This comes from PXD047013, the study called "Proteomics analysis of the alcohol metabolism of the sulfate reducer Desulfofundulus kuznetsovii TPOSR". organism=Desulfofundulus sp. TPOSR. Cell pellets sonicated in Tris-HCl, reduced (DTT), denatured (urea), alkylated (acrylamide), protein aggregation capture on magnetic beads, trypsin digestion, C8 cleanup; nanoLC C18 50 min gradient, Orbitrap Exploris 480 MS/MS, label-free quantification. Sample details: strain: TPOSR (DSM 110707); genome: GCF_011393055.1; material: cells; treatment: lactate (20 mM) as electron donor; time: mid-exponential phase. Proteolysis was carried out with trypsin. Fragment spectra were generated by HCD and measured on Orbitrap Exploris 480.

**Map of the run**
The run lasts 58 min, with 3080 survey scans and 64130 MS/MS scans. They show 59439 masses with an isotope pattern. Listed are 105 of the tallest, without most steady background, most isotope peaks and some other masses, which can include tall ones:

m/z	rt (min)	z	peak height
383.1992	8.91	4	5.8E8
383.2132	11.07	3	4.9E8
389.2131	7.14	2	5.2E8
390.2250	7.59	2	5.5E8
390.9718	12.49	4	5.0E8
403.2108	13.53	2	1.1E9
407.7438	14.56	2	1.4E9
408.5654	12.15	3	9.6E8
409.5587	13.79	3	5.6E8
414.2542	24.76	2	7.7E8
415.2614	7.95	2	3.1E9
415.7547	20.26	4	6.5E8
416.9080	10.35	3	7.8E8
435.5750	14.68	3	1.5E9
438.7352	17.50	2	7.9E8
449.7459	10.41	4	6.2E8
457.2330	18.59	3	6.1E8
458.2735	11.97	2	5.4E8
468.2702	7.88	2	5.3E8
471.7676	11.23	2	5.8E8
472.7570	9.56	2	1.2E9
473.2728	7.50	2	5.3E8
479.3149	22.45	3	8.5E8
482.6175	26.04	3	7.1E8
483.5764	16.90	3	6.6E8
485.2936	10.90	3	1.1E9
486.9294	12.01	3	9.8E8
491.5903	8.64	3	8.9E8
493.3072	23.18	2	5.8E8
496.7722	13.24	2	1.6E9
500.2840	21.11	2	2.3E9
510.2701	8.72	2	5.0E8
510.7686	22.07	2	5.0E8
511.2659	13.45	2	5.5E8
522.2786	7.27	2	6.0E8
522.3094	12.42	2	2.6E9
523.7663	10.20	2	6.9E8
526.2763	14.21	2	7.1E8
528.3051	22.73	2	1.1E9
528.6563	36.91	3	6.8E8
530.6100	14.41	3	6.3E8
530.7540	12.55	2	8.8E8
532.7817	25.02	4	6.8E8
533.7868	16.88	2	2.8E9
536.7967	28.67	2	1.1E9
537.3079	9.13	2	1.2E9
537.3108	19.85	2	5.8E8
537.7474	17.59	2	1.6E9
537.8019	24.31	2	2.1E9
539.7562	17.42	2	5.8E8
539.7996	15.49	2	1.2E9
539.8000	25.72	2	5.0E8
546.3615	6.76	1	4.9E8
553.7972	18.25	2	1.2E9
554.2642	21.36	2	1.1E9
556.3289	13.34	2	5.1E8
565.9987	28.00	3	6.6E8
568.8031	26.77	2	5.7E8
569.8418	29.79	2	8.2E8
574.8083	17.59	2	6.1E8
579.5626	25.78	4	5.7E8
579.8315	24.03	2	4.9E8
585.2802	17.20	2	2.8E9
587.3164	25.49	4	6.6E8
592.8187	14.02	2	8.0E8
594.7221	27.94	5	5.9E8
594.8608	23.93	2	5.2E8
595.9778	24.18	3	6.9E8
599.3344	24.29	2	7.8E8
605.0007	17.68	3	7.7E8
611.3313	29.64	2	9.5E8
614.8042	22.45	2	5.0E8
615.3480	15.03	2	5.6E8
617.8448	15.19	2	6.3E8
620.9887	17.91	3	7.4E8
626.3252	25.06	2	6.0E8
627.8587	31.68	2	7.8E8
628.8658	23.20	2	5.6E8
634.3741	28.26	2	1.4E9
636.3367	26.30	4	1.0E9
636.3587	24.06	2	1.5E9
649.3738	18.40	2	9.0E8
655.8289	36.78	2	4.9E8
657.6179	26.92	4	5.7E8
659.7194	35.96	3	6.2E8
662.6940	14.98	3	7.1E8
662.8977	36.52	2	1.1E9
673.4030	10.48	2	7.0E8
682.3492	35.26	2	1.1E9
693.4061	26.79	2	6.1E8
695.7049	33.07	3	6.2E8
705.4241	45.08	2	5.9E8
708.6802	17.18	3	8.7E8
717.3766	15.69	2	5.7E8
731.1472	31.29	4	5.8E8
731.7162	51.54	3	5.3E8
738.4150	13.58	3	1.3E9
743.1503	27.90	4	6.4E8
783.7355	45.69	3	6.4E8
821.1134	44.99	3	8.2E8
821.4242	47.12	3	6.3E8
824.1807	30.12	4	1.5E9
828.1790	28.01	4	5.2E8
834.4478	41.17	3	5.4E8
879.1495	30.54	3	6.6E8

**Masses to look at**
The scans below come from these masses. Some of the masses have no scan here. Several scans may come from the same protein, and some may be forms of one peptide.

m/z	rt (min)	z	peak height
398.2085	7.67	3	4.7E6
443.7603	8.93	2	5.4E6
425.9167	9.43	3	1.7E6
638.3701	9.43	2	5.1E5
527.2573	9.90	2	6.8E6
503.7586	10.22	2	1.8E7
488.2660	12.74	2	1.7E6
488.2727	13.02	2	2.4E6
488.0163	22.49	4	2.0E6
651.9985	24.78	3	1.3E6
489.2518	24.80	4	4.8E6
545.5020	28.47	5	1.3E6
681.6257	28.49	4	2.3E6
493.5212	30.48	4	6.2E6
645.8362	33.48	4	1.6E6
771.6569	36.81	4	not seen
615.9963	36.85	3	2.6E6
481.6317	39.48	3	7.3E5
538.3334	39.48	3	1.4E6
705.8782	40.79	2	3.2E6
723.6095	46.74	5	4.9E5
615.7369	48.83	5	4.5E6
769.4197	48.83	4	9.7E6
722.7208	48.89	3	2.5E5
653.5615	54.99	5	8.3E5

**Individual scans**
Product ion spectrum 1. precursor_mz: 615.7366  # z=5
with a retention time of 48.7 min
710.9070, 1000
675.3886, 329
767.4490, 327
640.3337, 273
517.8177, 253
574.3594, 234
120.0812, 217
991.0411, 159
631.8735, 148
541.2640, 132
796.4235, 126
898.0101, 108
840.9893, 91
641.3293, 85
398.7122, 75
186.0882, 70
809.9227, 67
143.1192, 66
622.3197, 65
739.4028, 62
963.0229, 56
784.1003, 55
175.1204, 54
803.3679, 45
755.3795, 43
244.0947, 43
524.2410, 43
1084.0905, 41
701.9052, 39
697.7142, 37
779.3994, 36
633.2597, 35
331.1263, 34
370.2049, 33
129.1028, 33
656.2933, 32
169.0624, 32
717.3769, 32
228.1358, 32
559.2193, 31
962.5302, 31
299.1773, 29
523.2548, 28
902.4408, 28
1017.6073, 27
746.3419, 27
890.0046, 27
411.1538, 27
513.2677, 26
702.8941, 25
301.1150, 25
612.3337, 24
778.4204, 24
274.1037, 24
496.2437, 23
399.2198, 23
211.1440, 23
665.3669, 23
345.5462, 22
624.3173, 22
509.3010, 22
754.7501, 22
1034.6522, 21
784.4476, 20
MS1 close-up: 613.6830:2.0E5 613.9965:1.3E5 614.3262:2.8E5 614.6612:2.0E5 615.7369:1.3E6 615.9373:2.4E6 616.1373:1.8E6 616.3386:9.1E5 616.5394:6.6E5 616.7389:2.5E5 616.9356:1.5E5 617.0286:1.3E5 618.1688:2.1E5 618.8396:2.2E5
Candidate: QDSPLVVGLGQGENFLASDIPALLAHTRR
Confidence: 99%
Labelled peaks: y13++ (710.9070) | y12++ (675.3886) | y14++ (767.4490) | b6 (640.3337) | y9++ (517.8177) | y10++ (574.3594) | immonium F (120.0812) | y18++ (991.0411) | y11++ (631.8735) | b5 (541.2640) | b8 (796.4235) | y16++ (898.0101) | y15++ (840.9893) | int. GQ (186.0882) | b6-H2O (622.3197) | b7 (739.4028) | y1 (175.1204) | b2 (244.0947) | b5-NH3 (524.2410) | y13-H2O++ (701.9052) | b8-NH3 (779.3994) | b3 (331.1263) | int. GLG (228.1358) | y17++ (962.5302) | b5-H2O (523.2548) | y9-NH3 (1017.6073) | b4-NH3 (411.1538) | a5 (513.2677) | int. GEN (301.1150) | p-NH3^5 (612.3337) | b8-H2O (778.4204) | int. ASD (274.1037) | int. PL (211.1440) | y9+++ (345.5462) | y9-NH3++ (509.3010)

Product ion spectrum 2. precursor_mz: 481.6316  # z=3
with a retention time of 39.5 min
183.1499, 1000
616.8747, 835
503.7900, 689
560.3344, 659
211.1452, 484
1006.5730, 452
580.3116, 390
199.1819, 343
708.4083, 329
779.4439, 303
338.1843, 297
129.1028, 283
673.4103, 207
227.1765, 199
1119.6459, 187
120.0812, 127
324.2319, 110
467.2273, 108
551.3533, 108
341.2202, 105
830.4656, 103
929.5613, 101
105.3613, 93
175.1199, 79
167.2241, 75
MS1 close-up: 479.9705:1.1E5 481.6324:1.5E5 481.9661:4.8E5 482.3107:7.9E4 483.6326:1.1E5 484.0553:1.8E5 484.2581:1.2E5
Candidate: PILLGGLAKLEYR
Confidence: 99%
Labelled peaks: a2 (183.1499) | y11++ (616.8747) | y9++ (503.7900) | y10++ (560.3344) | b2 (211.1452) | y9 (1006.5730) | y4 (580.3116) | int. IL-CO (199.1819) | y5 (708.4083) | y6 (779.4439) | y2 (338.1843) | y12++ (673.4103) | int. IL (227.1765) | b3 (324.2319) | y3 (467.2273) | b6 (551.3533) | int. LLGG (341.2202) | y1 (175.1199)

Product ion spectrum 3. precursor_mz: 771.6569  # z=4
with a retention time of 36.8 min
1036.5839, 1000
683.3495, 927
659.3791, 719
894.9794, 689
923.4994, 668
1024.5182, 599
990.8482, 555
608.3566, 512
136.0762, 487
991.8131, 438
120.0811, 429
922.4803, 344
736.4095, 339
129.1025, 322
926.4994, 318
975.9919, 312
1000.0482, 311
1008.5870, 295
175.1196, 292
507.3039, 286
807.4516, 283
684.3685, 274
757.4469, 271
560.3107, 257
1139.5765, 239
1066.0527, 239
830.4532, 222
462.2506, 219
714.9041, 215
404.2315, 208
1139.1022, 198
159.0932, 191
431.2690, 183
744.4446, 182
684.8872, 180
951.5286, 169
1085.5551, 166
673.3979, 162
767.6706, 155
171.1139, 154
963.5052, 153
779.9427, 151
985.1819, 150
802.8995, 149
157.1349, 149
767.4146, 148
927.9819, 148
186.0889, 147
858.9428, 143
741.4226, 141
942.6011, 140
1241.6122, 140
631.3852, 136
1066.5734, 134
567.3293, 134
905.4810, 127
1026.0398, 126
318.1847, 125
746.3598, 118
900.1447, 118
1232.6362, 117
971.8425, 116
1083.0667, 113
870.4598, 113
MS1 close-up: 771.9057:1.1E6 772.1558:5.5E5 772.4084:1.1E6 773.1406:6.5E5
Candidate: LGSESRPPVIPPHLLEEFYDAQTGFKR
Confidence: 99%
Labelled peaks: b10 (1036.5839) | y17+++ (683.3495) | b9 (923.4994) | y17++ (1024.5182) | y26+++ (990.8482) | y5 (608.3566) | immonium Y (136.0762) | immonium F (120.0811) | y8 (922.4803) | y6 (736.4095) | b17++ (926.4994) | y16++ (975.9919) | b18++ (1000.0482) | a10 (1008.5870) | y1 (175.1196) | y4 (507.3039) | y7 (807.4516) | b13++ (684.3685) | b9++ (462.2506) | y7++ (404.2315) | b20++ (1139.1022) | y9 (1085.5551) | p-NH3++++ 13C (767.6706) | b2 (171.1139) | p-NH3++++ (767.4146) | y14++ (858.9428) | b11++ (567.3293) | b9-H2O (905.4810) | y25+++ (971.8425)

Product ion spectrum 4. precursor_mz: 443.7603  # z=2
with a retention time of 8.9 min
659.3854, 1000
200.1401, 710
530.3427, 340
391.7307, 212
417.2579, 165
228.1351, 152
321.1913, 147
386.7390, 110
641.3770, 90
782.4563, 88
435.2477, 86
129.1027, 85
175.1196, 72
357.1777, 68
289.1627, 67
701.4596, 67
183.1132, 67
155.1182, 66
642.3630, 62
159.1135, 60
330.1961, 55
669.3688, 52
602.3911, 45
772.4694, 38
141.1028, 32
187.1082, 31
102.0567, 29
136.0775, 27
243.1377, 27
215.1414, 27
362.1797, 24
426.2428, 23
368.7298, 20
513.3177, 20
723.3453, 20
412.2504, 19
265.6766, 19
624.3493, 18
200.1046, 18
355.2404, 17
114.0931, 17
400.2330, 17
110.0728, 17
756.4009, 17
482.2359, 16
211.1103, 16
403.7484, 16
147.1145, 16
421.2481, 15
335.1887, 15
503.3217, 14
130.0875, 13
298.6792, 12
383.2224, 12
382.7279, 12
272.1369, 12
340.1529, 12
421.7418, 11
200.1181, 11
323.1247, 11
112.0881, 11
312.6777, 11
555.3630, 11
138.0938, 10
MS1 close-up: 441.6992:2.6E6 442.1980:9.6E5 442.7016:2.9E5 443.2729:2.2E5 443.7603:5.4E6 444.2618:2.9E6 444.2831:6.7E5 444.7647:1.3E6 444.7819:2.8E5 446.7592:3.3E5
Candidate: NIEIKNR
Confidence: 95%
Labelled peaks: y5 (659.3854) | a2 (200.1401) | y4 (530.3427) | y3 (417.2579) | b2 (228.1351) | y5-H2O++ (321.1913) | y6++ (386.7390) | y5-H2O (641.3770) | p-NH3++ (435.2477) | y1 (175.1196) | b3 (357.1777) | y2 (289.1627) | y5-NH3 (642.3630) | y5++ (330.1961) | y6 (772.4694) | immonium E (102.0567) | y4-NH3 (513.3177) | y4++ (265.6766) | y3-NH3 (400.2330) | b2-NH3 (211.1103) | y2-NH3 (272.1369) | b3-NH3 (340.1529) | immonium R-NH3 (112.0881)

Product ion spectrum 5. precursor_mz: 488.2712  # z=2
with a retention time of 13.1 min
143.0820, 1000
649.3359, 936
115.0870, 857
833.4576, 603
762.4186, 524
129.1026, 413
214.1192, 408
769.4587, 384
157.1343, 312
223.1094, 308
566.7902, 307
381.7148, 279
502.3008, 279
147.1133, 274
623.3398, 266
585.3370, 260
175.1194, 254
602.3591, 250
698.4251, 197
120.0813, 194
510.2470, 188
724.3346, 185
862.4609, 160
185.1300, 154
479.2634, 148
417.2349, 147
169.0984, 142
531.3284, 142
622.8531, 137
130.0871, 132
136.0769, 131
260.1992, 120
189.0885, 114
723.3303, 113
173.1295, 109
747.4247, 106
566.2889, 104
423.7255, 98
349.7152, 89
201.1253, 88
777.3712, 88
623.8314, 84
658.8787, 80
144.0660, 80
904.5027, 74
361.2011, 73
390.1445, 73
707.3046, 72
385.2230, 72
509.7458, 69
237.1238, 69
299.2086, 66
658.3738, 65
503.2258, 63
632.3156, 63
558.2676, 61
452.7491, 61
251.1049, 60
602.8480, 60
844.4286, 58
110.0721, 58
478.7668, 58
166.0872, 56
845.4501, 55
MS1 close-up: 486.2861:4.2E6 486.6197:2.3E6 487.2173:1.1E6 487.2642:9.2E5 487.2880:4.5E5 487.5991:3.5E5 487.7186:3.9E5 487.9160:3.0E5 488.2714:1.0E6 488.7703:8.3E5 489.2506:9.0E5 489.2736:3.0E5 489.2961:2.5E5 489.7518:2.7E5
Candidate: AAALM[Oxidation]NQLK
Confidence: 99%
Labelled peaks: b2 (143.0820) | y5 (649.3359) | a2 (115.0870) | y7 (833.4576) | y6 (762.4186) | y1-H2O (129.1026) | b3 (214.1192) | y7-CH4SO (769.4587) | int. AL-CO (157.1343) | y6++ (381.7148) | y4 (502.3008) | y1 (147.1133) | y5-CH4SO (585.3370) | y6-CH4SO (698.4251) | int. AL (185.1300) | p-H2O++ (479.2634) | y7++ (417.2349) | y1-NH3 (130.0871) | y2 (260.1992) | y6-CH4SO++ (349.7152) | y8 (904.5027) | int. M[Oxidation]NQ (390.1445) | y5-NH3 (632.3156) | y8++ (452.7491)

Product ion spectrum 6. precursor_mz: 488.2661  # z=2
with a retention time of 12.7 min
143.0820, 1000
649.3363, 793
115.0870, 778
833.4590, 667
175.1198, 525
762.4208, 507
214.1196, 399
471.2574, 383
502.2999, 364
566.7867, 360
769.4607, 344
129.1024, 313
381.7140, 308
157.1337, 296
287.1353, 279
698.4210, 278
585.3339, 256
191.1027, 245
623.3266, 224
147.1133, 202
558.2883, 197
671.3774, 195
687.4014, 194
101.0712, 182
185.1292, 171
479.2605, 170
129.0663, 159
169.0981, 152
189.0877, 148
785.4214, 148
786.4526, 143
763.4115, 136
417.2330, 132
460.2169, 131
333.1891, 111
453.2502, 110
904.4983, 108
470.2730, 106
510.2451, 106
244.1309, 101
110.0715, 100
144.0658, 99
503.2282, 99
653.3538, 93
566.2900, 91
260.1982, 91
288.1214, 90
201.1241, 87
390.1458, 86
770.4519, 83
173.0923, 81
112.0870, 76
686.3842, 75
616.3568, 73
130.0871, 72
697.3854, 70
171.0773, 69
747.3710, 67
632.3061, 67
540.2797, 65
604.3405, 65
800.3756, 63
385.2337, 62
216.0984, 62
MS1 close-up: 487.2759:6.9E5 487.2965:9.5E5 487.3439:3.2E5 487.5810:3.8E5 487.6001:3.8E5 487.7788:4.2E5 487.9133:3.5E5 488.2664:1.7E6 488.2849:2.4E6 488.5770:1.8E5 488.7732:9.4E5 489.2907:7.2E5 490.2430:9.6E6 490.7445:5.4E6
Same precursor as scan 5 and at about the same time. Shared peaks include that scan's y2, y4, y5, y6, y6++, y7, y7++ and y8.
Candidate: AAALM[Oxidation]NQLK
Confidence: 90%
Labelled peaks: b2 (143.0820) | y5 (649.3363) | a2 (115.0870) | y7 (833.4590) | y6 (762.4208) | b3 (214.1196) | y4 (502.2999) | y7-CH4SO (769.4607) | y1-H2O (129.1024) | y6++ (381.7140) | int. AL-CO (157.1337) | y6-CH4SO (698.4210) | y5-CH4SO (585.3339) | y1 (147.1133) | immonium Q (101.0712) | int. AL (185.1292) | p-H2O++ (479.2605) | y7++ (417.2330) | y8 (904.4983) | int. LM[Oxidation]NQ (503.2282) | y2 (260.1982) | int. M[Oxidation]NQ (390.1458) | y1-NH3 (130.0871) | y5-NH3 (632.3061) | y7-CH4SO++ (385.2337)

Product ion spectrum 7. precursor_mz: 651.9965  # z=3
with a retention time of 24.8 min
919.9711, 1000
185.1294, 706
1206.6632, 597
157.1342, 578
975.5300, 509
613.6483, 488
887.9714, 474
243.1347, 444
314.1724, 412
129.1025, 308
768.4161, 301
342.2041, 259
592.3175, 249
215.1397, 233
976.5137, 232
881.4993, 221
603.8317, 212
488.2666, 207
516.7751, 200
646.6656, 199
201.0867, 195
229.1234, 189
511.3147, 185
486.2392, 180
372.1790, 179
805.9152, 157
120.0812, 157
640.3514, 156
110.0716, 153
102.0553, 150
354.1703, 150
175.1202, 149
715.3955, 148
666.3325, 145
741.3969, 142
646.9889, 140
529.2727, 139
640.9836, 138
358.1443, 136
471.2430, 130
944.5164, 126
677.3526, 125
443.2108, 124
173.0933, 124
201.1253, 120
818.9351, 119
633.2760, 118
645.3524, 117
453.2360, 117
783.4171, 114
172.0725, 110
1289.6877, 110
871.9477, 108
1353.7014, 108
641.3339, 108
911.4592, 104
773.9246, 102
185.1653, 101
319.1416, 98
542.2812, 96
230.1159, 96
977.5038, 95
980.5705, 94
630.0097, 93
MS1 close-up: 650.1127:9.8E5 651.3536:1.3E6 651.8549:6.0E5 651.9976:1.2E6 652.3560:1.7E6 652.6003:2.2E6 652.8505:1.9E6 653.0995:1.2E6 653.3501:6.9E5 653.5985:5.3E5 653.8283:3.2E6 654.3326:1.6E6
Candidate: NGFAHFMLKEIHEQPR
Confidence: 90%
Labelled peaks: immonium F (120.0812) | immonium H (110.0716) | immonium E (102.0553) | y1 (175.1202) | y5 (666.3325) | y4 (529.2727) | b2 (172.0725) | y15-H2O++ (911.4592) | b3 (319.1416)
Looks chimeric with: IAELEVLPMEKM[Oxidation]PEVIQEHKAR, 4+, precursor 652.35. Ions: b2 (185.1294) | b3 (314.1724) | y4 (511.3147) | y5 (640.3514) | y6 (768.4161) | y7 (881.4993) | y8 (980.5705) | y10 (1206.6632) | y11 (1353.7014)

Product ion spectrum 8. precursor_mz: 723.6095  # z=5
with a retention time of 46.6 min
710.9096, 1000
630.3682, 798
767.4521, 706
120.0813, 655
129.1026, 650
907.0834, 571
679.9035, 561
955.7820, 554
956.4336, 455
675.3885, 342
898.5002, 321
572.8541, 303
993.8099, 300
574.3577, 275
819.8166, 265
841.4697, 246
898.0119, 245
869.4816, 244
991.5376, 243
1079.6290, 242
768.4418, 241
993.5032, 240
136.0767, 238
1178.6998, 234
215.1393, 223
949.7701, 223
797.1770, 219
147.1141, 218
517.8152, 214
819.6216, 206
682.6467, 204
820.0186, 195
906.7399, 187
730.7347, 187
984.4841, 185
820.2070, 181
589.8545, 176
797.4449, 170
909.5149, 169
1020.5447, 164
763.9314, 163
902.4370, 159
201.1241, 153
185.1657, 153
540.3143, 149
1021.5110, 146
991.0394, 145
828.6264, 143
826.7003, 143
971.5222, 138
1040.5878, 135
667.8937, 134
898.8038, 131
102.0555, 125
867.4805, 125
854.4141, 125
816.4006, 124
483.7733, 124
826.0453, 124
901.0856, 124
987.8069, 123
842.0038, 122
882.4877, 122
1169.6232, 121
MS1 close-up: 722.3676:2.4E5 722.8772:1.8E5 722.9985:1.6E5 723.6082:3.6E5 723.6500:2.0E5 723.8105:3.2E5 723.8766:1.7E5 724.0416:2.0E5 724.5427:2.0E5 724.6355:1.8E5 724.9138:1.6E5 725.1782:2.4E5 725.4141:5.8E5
Candidate: LVAVRQDSPLVVGLGQGENFLASDIPALLAHTRR isolated at M+1
Confidence: 85%
Other possibilities: something else [15%]
Labelled peaks: y13++ (710.9096) | b12-H2O++ (630.3682) | y14++ (767.4521) | immonium F (120.0813) | y12++ (675.3885) | y10++ (574.3577) | y16++ (898.0119) | b8 (869.4816) | y18++ 13C (991.5376) | b10 (1079.6290) | b11 (1178.6998) | y9++ (517.8152) | b11++ (589.8545) | a2 (185.1657) | b10++ (540.3143) | y18++ (991.0394) | b13++ (667.8937) | immonium E (102.0555) | b9++ (483.7733)

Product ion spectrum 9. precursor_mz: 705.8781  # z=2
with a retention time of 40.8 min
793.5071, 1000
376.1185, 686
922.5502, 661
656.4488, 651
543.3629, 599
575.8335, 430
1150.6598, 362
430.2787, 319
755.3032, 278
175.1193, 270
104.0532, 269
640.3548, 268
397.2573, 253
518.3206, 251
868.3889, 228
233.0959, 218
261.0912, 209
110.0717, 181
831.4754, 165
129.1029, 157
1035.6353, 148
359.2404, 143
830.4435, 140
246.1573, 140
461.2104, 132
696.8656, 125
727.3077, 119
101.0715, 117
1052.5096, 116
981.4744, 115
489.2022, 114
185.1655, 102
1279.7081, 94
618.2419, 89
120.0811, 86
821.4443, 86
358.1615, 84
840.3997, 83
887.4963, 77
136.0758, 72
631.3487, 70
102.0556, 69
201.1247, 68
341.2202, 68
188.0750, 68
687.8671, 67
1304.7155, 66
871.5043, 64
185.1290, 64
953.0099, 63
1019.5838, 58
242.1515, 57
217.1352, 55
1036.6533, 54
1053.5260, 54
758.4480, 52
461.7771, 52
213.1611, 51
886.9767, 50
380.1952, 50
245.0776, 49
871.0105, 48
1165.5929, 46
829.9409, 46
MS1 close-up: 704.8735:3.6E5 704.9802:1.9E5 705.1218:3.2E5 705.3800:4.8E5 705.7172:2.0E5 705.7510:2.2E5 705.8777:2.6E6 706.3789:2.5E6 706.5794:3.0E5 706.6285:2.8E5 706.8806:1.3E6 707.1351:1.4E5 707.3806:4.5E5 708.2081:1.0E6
Candidate: MEN[Deamidated]LEHLLALAR
Confidence: 99%
Labelled peaks: y7 (793.5071) | b3 (376.1185) | y8 (922.5502) | y6 (656.4488) | y5 (543.3629) | y10++ (575.8335) | y10 (1150.6598) | y4 (430.2787) | b6 (755.3032) | y1 (175.1193) | immonium M (104.0532) | y11++ (640.3548) | y7++ (397.2573) | y9++ (518.3206) | b7 (868.3889) | a2 (233.0959) | b2 (261.0912) | immonium H (110.0717) | y9 (1035.6353) | y3 (359.2404) | y2 (246.1573) | a4 (461.2104) | p-H2O++ (696.8656) | a6 (727.3077) | b9 (1052.5096) | b8 (981.4744) | b4 (489.2022) | y11 (1279.7081) | b5 (618.2419) | int. EN[Deamidated]L (358.1615) | a7 (840.3997) | y11-H2O++ (631.3487) | immonium E (102.0556) | int. LA (185.1290) | y8++ (461.7771) | int. LEH (380.1952) | int. EN[Deamidated] (245.0776) | b10 (1165.5929)

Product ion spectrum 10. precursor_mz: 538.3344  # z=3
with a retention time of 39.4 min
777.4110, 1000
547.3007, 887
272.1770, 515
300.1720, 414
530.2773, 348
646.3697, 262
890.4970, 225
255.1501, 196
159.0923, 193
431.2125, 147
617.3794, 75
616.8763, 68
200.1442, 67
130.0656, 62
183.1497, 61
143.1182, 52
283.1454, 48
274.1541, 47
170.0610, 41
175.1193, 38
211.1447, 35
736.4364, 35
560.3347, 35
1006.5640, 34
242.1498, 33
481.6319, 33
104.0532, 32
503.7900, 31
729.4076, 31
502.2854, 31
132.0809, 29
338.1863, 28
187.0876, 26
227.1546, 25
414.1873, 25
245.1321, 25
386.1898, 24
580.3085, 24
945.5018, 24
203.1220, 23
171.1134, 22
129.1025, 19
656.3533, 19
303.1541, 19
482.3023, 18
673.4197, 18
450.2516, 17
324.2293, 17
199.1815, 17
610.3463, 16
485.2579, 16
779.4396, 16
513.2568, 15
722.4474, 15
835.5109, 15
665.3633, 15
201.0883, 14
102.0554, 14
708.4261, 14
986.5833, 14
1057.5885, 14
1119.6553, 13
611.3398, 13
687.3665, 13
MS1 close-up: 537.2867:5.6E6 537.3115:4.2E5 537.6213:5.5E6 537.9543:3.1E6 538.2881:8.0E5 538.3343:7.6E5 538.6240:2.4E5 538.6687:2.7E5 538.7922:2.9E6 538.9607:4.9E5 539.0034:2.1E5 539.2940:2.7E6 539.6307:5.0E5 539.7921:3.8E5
Compared with scan 2, the neutral mass is about 170.11 Da heavier. The two peak together, so the shorter may have broken off the longer in the ion source. The peaks in common include scan 2's y2, y4, y6, y9, y9++, y10++, y11++ and y12++.
Candidate: AVPILLGGLAKLEYR
Confidence: 90%
Labelled peaks: y11++ 13C (617.3794) | y11++ (616.8763) | a2 (143.1182) | y1 (175.1193) | y10++ (560.3347) | y9 (1006.5640) | y13+++ (481.6319) | y9++ (503.7900) | y2 (338.1863) | y4 (580.3085) | b2 (171.1134) | y12++ (673.4197) | y6 (779.4396) | immonium E (102.0554) | y10 (1119.6553)
Looks chimeric with: WLMVPAFGR, 2+, precursor 538.79. Ions: b2 (300.1720) | b3 (431.2125) | y5 (547.3007) | y6 (646.3697) | y7 (777.4110) | y8 (890.4970)

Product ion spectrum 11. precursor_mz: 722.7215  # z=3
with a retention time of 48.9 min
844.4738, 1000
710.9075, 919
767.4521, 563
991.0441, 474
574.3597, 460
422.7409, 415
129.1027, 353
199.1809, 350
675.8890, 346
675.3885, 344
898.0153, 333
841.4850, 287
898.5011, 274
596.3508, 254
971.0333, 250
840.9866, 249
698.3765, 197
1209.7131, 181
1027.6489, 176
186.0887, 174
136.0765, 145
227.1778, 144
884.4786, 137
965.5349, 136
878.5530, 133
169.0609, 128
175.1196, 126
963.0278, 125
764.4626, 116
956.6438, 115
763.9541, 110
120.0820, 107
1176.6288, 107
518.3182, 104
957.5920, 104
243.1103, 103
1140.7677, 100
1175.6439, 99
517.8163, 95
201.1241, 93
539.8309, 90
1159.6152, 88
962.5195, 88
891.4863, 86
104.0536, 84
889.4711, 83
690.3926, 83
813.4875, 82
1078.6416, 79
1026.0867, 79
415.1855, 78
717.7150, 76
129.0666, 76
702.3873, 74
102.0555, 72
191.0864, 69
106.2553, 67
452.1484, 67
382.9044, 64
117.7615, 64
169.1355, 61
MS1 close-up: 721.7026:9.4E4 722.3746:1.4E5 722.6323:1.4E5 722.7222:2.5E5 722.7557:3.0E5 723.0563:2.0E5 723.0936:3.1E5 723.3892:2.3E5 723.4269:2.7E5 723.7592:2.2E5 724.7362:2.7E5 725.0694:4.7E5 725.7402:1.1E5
Against scan 1, this peptide measures about 908.50 Da lighter. The peaks in common include scan 1's y10++, y12++, y13++, y14++, y15++, y16++, y17++ and y18++.
Candidate: GQGENFLASDIPALLAHTRR
Confidence: 99%
Labelled peaks: y13++ (710.9075) | y14++ (767.4521) | y18++ (991.0441) | y10++ (574.3597) | y12++ 13C (675.8890) | y12++ (675.3885) | y16++ (898.0153) | y15++ 13C (841.4850) | y15++ (840.9866) | b2 (186.0887) | b2-NH3 (169.0609) | y1 (175.1196) | y17++ 13C (963.0278) | immonium F (120.0820) | y9++ 13C (518.3182) | b3 (243.1103) | y9++ (517.8163) | y17++ (962.5195) | y13-NH3++ (702.3873) | immonium E (102.0555)

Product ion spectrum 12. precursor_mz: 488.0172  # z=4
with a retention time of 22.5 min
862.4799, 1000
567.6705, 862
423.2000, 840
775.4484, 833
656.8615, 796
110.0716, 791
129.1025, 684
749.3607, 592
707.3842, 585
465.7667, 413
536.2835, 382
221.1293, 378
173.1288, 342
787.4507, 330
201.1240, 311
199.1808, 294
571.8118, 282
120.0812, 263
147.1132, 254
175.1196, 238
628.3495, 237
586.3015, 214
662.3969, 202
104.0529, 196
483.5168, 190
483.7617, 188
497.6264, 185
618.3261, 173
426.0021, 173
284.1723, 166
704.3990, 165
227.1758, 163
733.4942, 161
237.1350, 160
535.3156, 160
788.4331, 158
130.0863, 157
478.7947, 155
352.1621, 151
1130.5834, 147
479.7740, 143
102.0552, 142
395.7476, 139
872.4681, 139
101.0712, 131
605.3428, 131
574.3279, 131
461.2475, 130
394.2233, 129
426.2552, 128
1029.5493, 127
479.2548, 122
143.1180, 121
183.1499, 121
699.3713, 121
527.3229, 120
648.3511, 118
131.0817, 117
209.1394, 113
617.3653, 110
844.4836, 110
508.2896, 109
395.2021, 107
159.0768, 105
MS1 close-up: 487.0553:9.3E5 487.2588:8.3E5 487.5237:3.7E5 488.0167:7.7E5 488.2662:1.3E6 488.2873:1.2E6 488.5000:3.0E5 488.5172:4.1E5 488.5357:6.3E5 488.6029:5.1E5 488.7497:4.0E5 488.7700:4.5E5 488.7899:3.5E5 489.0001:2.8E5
Candidate: HVDALTGLNRAEFLQHK
Confidence: 99%
Labelled peaks: b4 (423.2000) | y11++ (656.8615) | immonium H (110.0716) | y1-H2O (129.1025) | y12++ (707.3842) | b5 (536.2835) | y9++ (571.8118) | immonium F (120.0812) | y1 (147.1132) | y10++ (628.3495) | p-H2O++++ (483.5168) | p-NH3++++ (483.7617) | y2 (284.1723) | b2 (237.1350) | y1-NH3 (130.0863) | b3 (352.1621) | immonium E (102.0552) | y7 (872.4681) | immonium Q (101.0712) | b9++ (461.2475) | y3-H2O (394.2233) | y11-NH3++ (648.3511) | a2 (209.1394) | y4-NH3 (508.2896) | y3-NH3 (395.2021)

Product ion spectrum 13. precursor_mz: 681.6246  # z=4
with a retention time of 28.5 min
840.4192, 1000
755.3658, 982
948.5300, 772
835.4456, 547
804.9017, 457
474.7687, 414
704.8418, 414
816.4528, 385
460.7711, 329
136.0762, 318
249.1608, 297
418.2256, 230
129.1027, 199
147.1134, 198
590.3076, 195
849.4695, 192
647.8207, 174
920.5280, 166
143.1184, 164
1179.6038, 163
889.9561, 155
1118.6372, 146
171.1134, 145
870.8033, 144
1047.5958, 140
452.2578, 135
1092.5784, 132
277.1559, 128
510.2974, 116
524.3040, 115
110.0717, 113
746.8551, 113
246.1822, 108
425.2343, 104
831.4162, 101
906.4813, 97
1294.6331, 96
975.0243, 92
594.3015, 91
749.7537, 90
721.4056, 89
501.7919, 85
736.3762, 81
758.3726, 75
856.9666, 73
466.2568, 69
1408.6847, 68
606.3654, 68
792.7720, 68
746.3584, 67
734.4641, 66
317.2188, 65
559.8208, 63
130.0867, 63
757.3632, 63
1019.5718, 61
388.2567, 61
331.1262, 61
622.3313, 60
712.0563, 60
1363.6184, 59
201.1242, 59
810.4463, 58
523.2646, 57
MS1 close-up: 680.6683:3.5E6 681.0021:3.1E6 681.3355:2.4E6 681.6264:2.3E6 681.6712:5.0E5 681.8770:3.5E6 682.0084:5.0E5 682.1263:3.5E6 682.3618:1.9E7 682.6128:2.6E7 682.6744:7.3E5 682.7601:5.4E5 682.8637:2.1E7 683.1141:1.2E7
Candidate: LYAEIGKHVDALTGLNRAEFLQHK
Confidence: 90%
Labelled peaks: y22+++ (816.4528) | immonium Y (136.0762) | a2 (249.1608) | y1-H2O (129.1027) | y1 (147.1134) | b11-H2O (1179.6038) | y23+++ (870.8033) | b2 (277.1559) | immonium H (110.0717) | y16++ (906.4813) | y17++ (975.0243) | y20+++ (749.7537) | y15++ (856.9666) | y21+++ (792.7720) | y1-NH3 (130.0867) | y19+++ (712.0563)

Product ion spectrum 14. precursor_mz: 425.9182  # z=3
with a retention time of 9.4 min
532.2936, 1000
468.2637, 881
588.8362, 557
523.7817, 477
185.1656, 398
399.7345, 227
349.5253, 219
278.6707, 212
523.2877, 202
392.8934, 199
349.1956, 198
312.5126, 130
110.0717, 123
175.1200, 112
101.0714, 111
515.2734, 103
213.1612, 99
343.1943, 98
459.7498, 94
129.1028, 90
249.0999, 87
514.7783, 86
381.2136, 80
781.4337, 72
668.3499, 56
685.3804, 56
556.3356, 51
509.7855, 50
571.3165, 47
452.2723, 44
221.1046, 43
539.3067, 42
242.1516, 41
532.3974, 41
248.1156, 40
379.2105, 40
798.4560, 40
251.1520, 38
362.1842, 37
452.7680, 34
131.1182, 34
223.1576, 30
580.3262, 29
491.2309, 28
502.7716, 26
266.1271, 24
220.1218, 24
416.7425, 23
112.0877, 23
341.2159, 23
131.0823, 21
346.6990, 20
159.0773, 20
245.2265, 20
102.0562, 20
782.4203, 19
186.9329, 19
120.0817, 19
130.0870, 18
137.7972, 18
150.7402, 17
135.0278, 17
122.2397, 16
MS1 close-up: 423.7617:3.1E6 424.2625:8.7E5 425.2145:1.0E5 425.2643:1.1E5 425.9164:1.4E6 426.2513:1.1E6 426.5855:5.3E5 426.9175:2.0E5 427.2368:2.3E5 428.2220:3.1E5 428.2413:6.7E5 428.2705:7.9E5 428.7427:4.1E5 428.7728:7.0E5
Candidate: VLQHLEGRPAR
Confidence: 99%
Labelled peaks: y9++ (532.2936) | y8++ (468.2637) | y10++ (588.8362) | y9-NH3++ (523.7817) | a2 (185.1656) | y7++ (399.7345) | y5++ (278.6707) | y9-H2O++ (523.2877) | y10+++ (392.8934) | y8+++ (312.5126) | immonium H (110.0717) | y1 (175.1200) | immonium Q (101.0714) | b2 (213.1612) | y6++ (343.1943) | y8-NH3++ (459.7498) | y7-NH3 (781.4337) | y6-NH3 (668.3499) | y6 (685.3804) | y5 (556.3356) | y5-NH3 (539.3067) | int. LQ (242.1516) | int. LQH (379.2105) | y7 (798.4560) | int. HL (251.1520) | int. HL-CO (223.1576) | y10-NH3++ (580.3262) | int. QH (266.1271) | immonium R-NH3 (112.0877) | b3 (341.2159) | immonium E (102.0562)

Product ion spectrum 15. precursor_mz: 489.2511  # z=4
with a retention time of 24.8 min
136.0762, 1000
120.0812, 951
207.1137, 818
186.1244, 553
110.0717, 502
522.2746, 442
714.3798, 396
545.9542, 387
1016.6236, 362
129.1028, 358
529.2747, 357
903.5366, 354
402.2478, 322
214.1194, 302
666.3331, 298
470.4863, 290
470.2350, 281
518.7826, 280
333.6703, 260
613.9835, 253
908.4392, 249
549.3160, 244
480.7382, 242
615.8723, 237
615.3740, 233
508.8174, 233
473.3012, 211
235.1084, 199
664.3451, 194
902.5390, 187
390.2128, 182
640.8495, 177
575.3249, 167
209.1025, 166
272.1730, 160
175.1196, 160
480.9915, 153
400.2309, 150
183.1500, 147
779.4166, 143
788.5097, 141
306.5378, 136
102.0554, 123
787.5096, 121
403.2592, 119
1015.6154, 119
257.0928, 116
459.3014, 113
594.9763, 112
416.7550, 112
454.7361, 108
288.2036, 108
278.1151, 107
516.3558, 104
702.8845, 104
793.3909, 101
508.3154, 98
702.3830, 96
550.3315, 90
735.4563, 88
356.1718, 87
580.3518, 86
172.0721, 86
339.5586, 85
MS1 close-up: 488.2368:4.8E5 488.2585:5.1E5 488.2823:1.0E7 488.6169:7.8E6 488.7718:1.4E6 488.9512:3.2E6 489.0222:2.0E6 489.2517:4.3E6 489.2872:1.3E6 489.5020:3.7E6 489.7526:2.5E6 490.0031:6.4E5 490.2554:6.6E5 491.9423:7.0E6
The same neutral mass as scan 7, at another charge and at about the same time. Shared peaks include that scan's b2, y1, y4 and y5.
Candidate: NGFAHFMLKEIHEQPR
Confidence: 99%
Labelled peaks: immonium F (120.0812) | immonium H (110.0717) | y12+++ (522.2746) | y11++ (714.3798) | y13+++ (545.9542) | y4 (529.2747) | y5 (666.3331) | y8++ (518.7826) | y5++ (333.6703) | y15+++ (613.9835) | y6++ (390.2128) | y10++ (640.8495) | y9++ (575.3249) | y2 (272.1730) | y1 (175.1196) | y3 (400.2309) | y6 (779.4166) | immonium E (102.0554) | y14+++ (594.9763) | y7++ (454.7361) | int. FAH (356.1718) | b2 (172.0721)
Looks chimeric with: HKVEKLPIVDEDFNLR, 4+, precursor 488.77. Ions: y2 (288.2036) | y3 (402.2478) | y4 (549.3160) | y5 (664.3451) | b6 (735.4563) | y6 (793.3909)

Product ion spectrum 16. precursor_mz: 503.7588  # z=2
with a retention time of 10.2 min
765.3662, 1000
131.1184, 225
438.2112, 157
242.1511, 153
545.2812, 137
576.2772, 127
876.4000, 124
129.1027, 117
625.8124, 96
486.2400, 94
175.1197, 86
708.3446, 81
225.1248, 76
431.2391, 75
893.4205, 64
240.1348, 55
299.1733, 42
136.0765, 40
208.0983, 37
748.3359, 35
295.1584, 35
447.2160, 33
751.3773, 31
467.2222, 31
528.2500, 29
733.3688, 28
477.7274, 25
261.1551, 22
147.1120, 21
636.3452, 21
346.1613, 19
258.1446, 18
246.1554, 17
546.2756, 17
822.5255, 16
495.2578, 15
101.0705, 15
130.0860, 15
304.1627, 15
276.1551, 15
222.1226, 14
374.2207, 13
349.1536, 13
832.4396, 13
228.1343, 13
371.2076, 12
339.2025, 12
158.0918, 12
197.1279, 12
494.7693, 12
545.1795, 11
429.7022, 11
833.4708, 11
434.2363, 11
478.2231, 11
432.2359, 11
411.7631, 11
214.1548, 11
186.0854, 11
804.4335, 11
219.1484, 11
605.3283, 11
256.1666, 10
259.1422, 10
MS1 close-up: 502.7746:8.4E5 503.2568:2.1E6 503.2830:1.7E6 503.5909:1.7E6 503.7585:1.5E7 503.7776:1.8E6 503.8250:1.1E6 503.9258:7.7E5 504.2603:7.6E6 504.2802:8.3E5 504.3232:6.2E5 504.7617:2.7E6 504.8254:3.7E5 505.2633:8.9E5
Candidate: LQGYNGQAR
Confidence: 99%
Labelled peaks: y7 (765.3662) | b2 (242.1511) | y5 (545.2812) | b5 (576.2772) | y8-NH3 (876.4000) | y1 (175.1197) | y6 (708.3446) | b2-NH3 (225.1248) | y4 (431.2391) | y8 (893.4205) | b3 (299.1733) | immonium Y (136.0765) | y7-NH3 (748.3359) | y8++ (447.2160) | y5-NH3 (528.2500) | y6-NH3++ (346.1613) | y2 (246.1554) | immonium Q (101.0705) | y3 (374.2207) | int. QGY (349.1536) | y1-NH3 (158.0918) | a2 (214.1548)

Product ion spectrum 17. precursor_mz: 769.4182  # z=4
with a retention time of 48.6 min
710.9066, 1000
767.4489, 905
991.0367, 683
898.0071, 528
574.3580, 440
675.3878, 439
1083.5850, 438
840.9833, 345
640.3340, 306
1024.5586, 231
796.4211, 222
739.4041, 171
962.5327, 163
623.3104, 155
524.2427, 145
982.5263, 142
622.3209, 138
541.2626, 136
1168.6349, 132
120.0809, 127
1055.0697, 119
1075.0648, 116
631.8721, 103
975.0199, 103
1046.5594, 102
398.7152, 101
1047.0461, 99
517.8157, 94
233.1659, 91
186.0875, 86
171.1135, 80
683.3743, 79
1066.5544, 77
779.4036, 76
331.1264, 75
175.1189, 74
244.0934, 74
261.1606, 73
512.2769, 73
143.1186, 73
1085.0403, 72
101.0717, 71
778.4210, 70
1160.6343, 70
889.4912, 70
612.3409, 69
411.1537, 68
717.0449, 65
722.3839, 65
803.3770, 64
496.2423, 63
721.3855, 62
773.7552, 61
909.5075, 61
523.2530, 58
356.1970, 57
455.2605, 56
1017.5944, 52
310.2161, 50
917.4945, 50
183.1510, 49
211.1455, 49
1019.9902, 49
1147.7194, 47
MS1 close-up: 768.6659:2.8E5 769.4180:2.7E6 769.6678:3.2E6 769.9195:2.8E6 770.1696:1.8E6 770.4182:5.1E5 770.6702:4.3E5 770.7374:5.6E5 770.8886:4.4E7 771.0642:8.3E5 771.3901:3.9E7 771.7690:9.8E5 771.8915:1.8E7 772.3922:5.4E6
Same neutral mass as scan 1, at another charge and at about the same time. Recurring here: that scan's y11++, y12++, y13++, y14++, y15++, y16++, y17++ and y18++.
Candidate: QDSPLVVGLGQGENFLASDIPALLAHTRR
Confidence: 99%
Labelled peaks: y13++ (710.9066) | y14++ (767.4489) | y18++ (991.0367) | y16++ (898.0071) | y10++ (574.3580) | y12++ (675.3878) | y20++ (1083.5850) | y15++ (840.9833) | b6 (640.3340) | b8 (796.4211) | b7 (739.4041) | y17++ (962.5327) | b6-NH3 (623.3104) | b5-NH3 (524.2427) | y18-NH3++ (982.5263) | b6-H2O (622.3209) | b5 (541.2626) | y22++ (1168.6349) | immonium F (120.0809) | y19++ (1055.0697) | y20-NH3++ (1075.0648) | y11++ (631.8721) | y19-NH3++ (1046.5594) | y9++ (517.8157) | int. FL-CO (233.1659) | int. GQ (186.0875) | int. GL (171.1135) | b8-NH3 (779.4036) | b3 (331.1264) | y1 (175.1189) | b2 (244.0934) | int. FL (261.1606) | int. GL-CO (143.1186) | a1 (101.0717) | y16-NH3++ (889.4912) | a6 (612.3409) | b4-NH3 (411.1537) | b7-H2O (721.3855) | b9 (909.5075) | b5-H2O (523.2530) | int. GLGQ (356.1970) | y9-NH3 (1017.5944) | int. PLV (310.2161) | int. PL-CO (183.1510) | int. PL (211.1455) | y10 (1147.7194)

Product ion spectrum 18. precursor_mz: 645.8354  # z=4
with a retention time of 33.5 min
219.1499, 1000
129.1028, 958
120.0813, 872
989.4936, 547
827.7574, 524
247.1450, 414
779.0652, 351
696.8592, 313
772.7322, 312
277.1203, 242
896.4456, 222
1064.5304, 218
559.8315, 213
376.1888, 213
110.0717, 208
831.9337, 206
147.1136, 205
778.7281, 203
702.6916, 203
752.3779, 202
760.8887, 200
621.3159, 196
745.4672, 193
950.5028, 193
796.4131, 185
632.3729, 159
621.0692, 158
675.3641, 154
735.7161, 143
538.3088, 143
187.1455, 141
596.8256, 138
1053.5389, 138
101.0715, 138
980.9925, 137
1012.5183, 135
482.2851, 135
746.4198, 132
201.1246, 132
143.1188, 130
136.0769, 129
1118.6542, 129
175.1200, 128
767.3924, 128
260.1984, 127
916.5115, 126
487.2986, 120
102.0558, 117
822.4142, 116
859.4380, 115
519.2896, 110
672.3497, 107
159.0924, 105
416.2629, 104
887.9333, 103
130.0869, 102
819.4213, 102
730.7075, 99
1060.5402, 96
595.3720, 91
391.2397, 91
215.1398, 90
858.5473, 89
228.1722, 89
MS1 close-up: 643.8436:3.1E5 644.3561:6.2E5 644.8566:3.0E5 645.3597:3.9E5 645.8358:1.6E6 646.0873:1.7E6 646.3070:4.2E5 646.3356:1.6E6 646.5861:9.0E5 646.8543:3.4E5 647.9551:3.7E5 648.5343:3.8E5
Candidate: VFEVKWEAAQAEKNGFAHFMLK
Confidence: 99%
Labelled peaks: a2 (219.1499) | y1-H2O (129.1028) | immonium F (120.0813) | b8 (989.4936) | y21+++ (827.7574) | b2 (247.1450) | y20+++ 13C (779.0652) | y12++ (696.8592) | int. FE (277.1203) | y16++ (896.4456) | y9 (1064.5304) | b3 (376.1888) | immonium H (110.0717) | y15++ (831.9337) | y1 (147.1136) | y20+++ (778.7281) | y18+++ (702.6916) | y13-NH3++ (752.3779) | y13++ (760.8887) | b11-H2O++ (621.3159) | y8 (950.5028) | y14++ (796.4131) | y21++++ (621.0692) | y5 (675.3641) | y19+++ (735.7161) | y4 (538.3088) | y10++ (596.8256) | y18++ (1053.5389) | immonium Q (101.0715) | y17-NH3++ (980.9925) | y6 (746.4198) | y2 (260.1984) | immonium E (102.0558) | immonium W (159.0924) | y16-NH3++ (887.9333) | y1-NH3 (130.0869) | b19+++ (730.7075) | b9 (1060.5402) | y3 (391.2397) | int. VK (228.1722)

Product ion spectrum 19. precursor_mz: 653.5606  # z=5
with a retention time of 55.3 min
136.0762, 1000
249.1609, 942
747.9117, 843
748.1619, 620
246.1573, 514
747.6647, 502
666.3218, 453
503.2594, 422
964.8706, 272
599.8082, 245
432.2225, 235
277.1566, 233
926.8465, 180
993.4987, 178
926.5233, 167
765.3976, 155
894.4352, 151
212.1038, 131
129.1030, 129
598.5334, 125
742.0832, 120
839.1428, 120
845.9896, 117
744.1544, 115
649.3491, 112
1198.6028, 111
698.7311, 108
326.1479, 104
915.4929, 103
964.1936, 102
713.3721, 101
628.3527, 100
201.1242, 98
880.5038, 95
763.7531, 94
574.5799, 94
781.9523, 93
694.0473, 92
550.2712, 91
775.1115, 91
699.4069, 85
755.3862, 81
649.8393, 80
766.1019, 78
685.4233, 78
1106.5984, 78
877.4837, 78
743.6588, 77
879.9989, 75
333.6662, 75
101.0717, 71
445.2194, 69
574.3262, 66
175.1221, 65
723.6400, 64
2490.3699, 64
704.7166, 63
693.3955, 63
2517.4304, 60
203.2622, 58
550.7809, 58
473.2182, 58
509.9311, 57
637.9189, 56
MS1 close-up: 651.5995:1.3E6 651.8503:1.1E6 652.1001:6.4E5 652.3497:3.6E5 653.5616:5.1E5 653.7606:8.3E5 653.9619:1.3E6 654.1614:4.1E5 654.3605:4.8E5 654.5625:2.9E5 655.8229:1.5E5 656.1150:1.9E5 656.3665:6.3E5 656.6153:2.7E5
Candidate: unidentified

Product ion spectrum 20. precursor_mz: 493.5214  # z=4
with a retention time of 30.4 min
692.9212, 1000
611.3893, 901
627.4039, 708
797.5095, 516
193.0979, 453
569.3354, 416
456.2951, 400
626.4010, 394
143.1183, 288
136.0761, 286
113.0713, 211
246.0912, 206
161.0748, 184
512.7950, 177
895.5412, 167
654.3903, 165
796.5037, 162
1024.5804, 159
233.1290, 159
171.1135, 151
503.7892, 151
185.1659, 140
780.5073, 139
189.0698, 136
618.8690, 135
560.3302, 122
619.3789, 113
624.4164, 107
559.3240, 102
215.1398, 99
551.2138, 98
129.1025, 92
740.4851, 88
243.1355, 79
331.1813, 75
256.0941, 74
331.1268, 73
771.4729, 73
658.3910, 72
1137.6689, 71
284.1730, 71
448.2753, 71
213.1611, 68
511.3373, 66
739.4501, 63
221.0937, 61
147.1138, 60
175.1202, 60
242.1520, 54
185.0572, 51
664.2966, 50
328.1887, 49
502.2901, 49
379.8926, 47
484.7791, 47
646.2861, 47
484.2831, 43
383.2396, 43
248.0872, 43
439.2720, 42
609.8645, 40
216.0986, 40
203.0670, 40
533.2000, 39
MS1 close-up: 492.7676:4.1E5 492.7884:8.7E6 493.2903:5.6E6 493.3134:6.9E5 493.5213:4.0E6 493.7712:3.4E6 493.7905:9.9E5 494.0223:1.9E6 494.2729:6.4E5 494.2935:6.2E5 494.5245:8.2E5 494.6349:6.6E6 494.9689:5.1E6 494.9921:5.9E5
Candidate: GYDSAGIAVLEDGVIKVHK
Confidence: 99%
Labelled peaks: a2 (193.0979) | y10++ (569.3354) | immonium Y (136.0761) | y9++ (512.7950) | y8 (895.5412) | y12++ (654.3903) | y9 (1024.5804) | y4+++ (171.1135) | y9-H2O++ (503.7892) | y7 (780.5073) | y11++ (618.8690) | y10-H2O++ (560.3302) | y5 (624.4164) | b6 (551.2138) | y1-H2O (129.1025) | int. DSAG (331.1268) | y10 (1137.6689) | y2 (284.1730) | y8++ (448.2753) | y4 (511.3373) | y14++ (739.4501) | b2 (221.0937) | y1 (147.1138) | int. AGI (242.1520) | b7 (664.2966) | y10+++ (379.8926) | b7-H2O (646.2861) | y3 (383.2396) | y8-H2O++ (439.2720) | y11-H2O++ (609.8645) | int. SAG (216.0986) | b6-H2O (533.2000)

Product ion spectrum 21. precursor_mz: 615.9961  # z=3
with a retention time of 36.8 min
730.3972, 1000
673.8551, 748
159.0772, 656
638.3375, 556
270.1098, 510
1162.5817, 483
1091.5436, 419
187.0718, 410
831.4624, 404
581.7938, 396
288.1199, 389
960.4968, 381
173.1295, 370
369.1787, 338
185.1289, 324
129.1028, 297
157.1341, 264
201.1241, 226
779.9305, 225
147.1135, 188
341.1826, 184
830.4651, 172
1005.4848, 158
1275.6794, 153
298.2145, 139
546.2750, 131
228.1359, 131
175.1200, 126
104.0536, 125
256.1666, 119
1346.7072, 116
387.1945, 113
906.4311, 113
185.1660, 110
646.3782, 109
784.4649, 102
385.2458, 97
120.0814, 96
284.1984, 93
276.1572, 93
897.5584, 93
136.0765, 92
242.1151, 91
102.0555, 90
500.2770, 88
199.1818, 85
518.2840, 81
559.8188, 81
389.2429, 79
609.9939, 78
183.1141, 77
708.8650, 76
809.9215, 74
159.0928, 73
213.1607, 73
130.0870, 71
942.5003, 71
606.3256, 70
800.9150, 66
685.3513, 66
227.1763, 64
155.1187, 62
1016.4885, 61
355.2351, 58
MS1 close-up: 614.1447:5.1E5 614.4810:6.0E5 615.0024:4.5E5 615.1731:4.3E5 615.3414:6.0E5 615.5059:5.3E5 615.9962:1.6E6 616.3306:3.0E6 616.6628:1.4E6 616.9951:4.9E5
Candidate: DATVIALAMEGQKELEK
Confidence: 99%
Labelled peaks: y13++ (730.3972) | y12++ (673.8551) | a2 (159.0772) | y11++ (638.3375) | b3-H2O (270.1098) | y10 (1162.5817) | y9 (1091.5436) | b2 (187.0718) | y7 (831.4624) | y10++ (581.7938) | b3 (288.1199) | y8 (960.4968) | int. TV-CO (173.1295) | b4-H2O (369.1787) | int. IA (185.1289) | y1-H2O (129.1028) | int. IA-CO (157.1341) | int. TV (201.1241) | y14++ (779.9305) | y1 (147.1135) | y15++ (830.4651) | y11 (1275.6794) | int. IAL (298.2145) | y9++ (546.2750) | immonium M (104.0536) | int. ALA (256.1666) | y12 (1346.7072) | int. VI-CO (185.1660) | y5 (646.3782) | int. ATVI (385.2458) | int. VIA (284.1984) | y2 (276.1572) | immonium E (102.0555) | b5 (500.2770) | y4 (518.2840) | y3 (389.2429) | p-H2O+++ (609.9939) | int. TV-H2O (183.1141) | int. VI (213.1607) | y1-NH3 (130.0870) | y8-H2O (942.5003)

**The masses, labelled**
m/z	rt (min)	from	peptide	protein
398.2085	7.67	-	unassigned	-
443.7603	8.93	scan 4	NIEIKNR	Dihydropteroate synthase (A0A1M6DY68)
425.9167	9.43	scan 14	VLQHLEGRPAR	Dihydropteroate synthase (A0A1M6DY68)
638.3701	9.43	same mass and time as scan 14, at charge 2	VLQHLEGRPAR	Dihydropteroate synthase (A0A1M6DY68)
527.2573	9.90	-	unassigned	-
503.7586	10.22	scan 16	LQGYNGQAR	glmS
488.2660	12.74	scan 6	AAALM[Oxidation]NQLK	Diguanylate cyclase (GGDEF) domain-containing protein (A0A1M6J154)
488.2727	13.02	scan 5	AAALM[Oxidation]NQLK	Diguanylate cyclase (GGDEF) domain-containing protein (A0A1M6J154)
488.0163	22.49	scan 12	HVDALTGLNRAEFLQHK	Diguanylate cyclase (GGDEF) domain-containing protein (A0A1M6J154)
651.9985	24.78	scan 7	NGFAHFMLKEIHEQPR	glmS
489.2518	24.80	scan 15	NGFAHFMLKEIHEQPR	glmS
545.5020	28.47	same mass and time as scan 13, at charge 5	LYAEIGKHVDALTGLNRAEFLQHK	Diguanylate cyclase (GGDEF) domain-containing protein (A0A1M6J154)
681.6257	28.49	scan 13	LYAEIGKHVDALTGLNRAEFLQHK	Diguanylate cyclase (GGDEF) domain-containing protein (A0A1M6J154)
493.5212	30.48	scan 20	GYDSAGIAVLEDGVIKVHK	glmS
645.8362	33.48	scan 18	VFEVKWEAAQAEKNGFAHFMLK	glmS
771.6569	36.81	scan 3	LGSESRPPVIPPHLLEEFYDAQTGFKR	CRISPR-associated helicase, Cas3 family (A0A1M6FEN1)
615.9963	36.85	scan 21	DATVIALAMEGQKELEK	glmS
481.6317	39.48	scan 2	PILLGGLAKLEYR	glmS
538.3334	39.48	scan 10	AVPILLGGLAKLEYR	glmS
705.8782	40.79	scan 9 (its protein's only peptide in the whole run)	MEN[Deamidated]LEHLLALAR	sigI (rests on one peptide)
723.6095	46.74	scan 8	LVAVRQDSPLVVGLGQGENFLASDIPALLAHTRR isolated at M+1	glmS
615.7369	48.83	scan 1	QDSPLVVGLGQGENFLASDIPALLAHTRR	glmS
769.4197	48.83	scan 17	QDSPLVVGLGQGENFLASDIPALLAHTRR	glmS
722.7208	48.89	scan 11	GQGENFLASDIPALLAHTRR	glmS
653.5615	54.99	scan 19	unassigned	-

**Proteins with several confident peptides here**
- Scans 1, 2, 7, 8, 10, 11, 15, 16, 17, 18, 20 and 21: 10 peptides of Glutamine--fructose-6-phosphate aminotransferase [isomerizing] (glmS, A0A1M6E4Q7, Desulfofundulus thermosubterraneus). These scans cover residues 13-46, 58-66, 169-202, 233-261 and 541-557 of its 609 residues.
- Scans 4 and 14: 2 peptides of Dihydropteroate synthase (SAMN02745219_01051, A0A1M6DY68, Desulfofundulus thermosubterraneus). These scans cover residues 7-13 and 115-125 of its 404 residues.
- Scans 5, 6, 12 and 13: 3 peptides of Diguanylate cyclase (GGDEF) domain-containing protein (SAMN02745219_02483, A0A1M6J154, Desulfofundulus thermosubterraneus). These scans cover residues 24-32 and 111-134 of its 287 residues.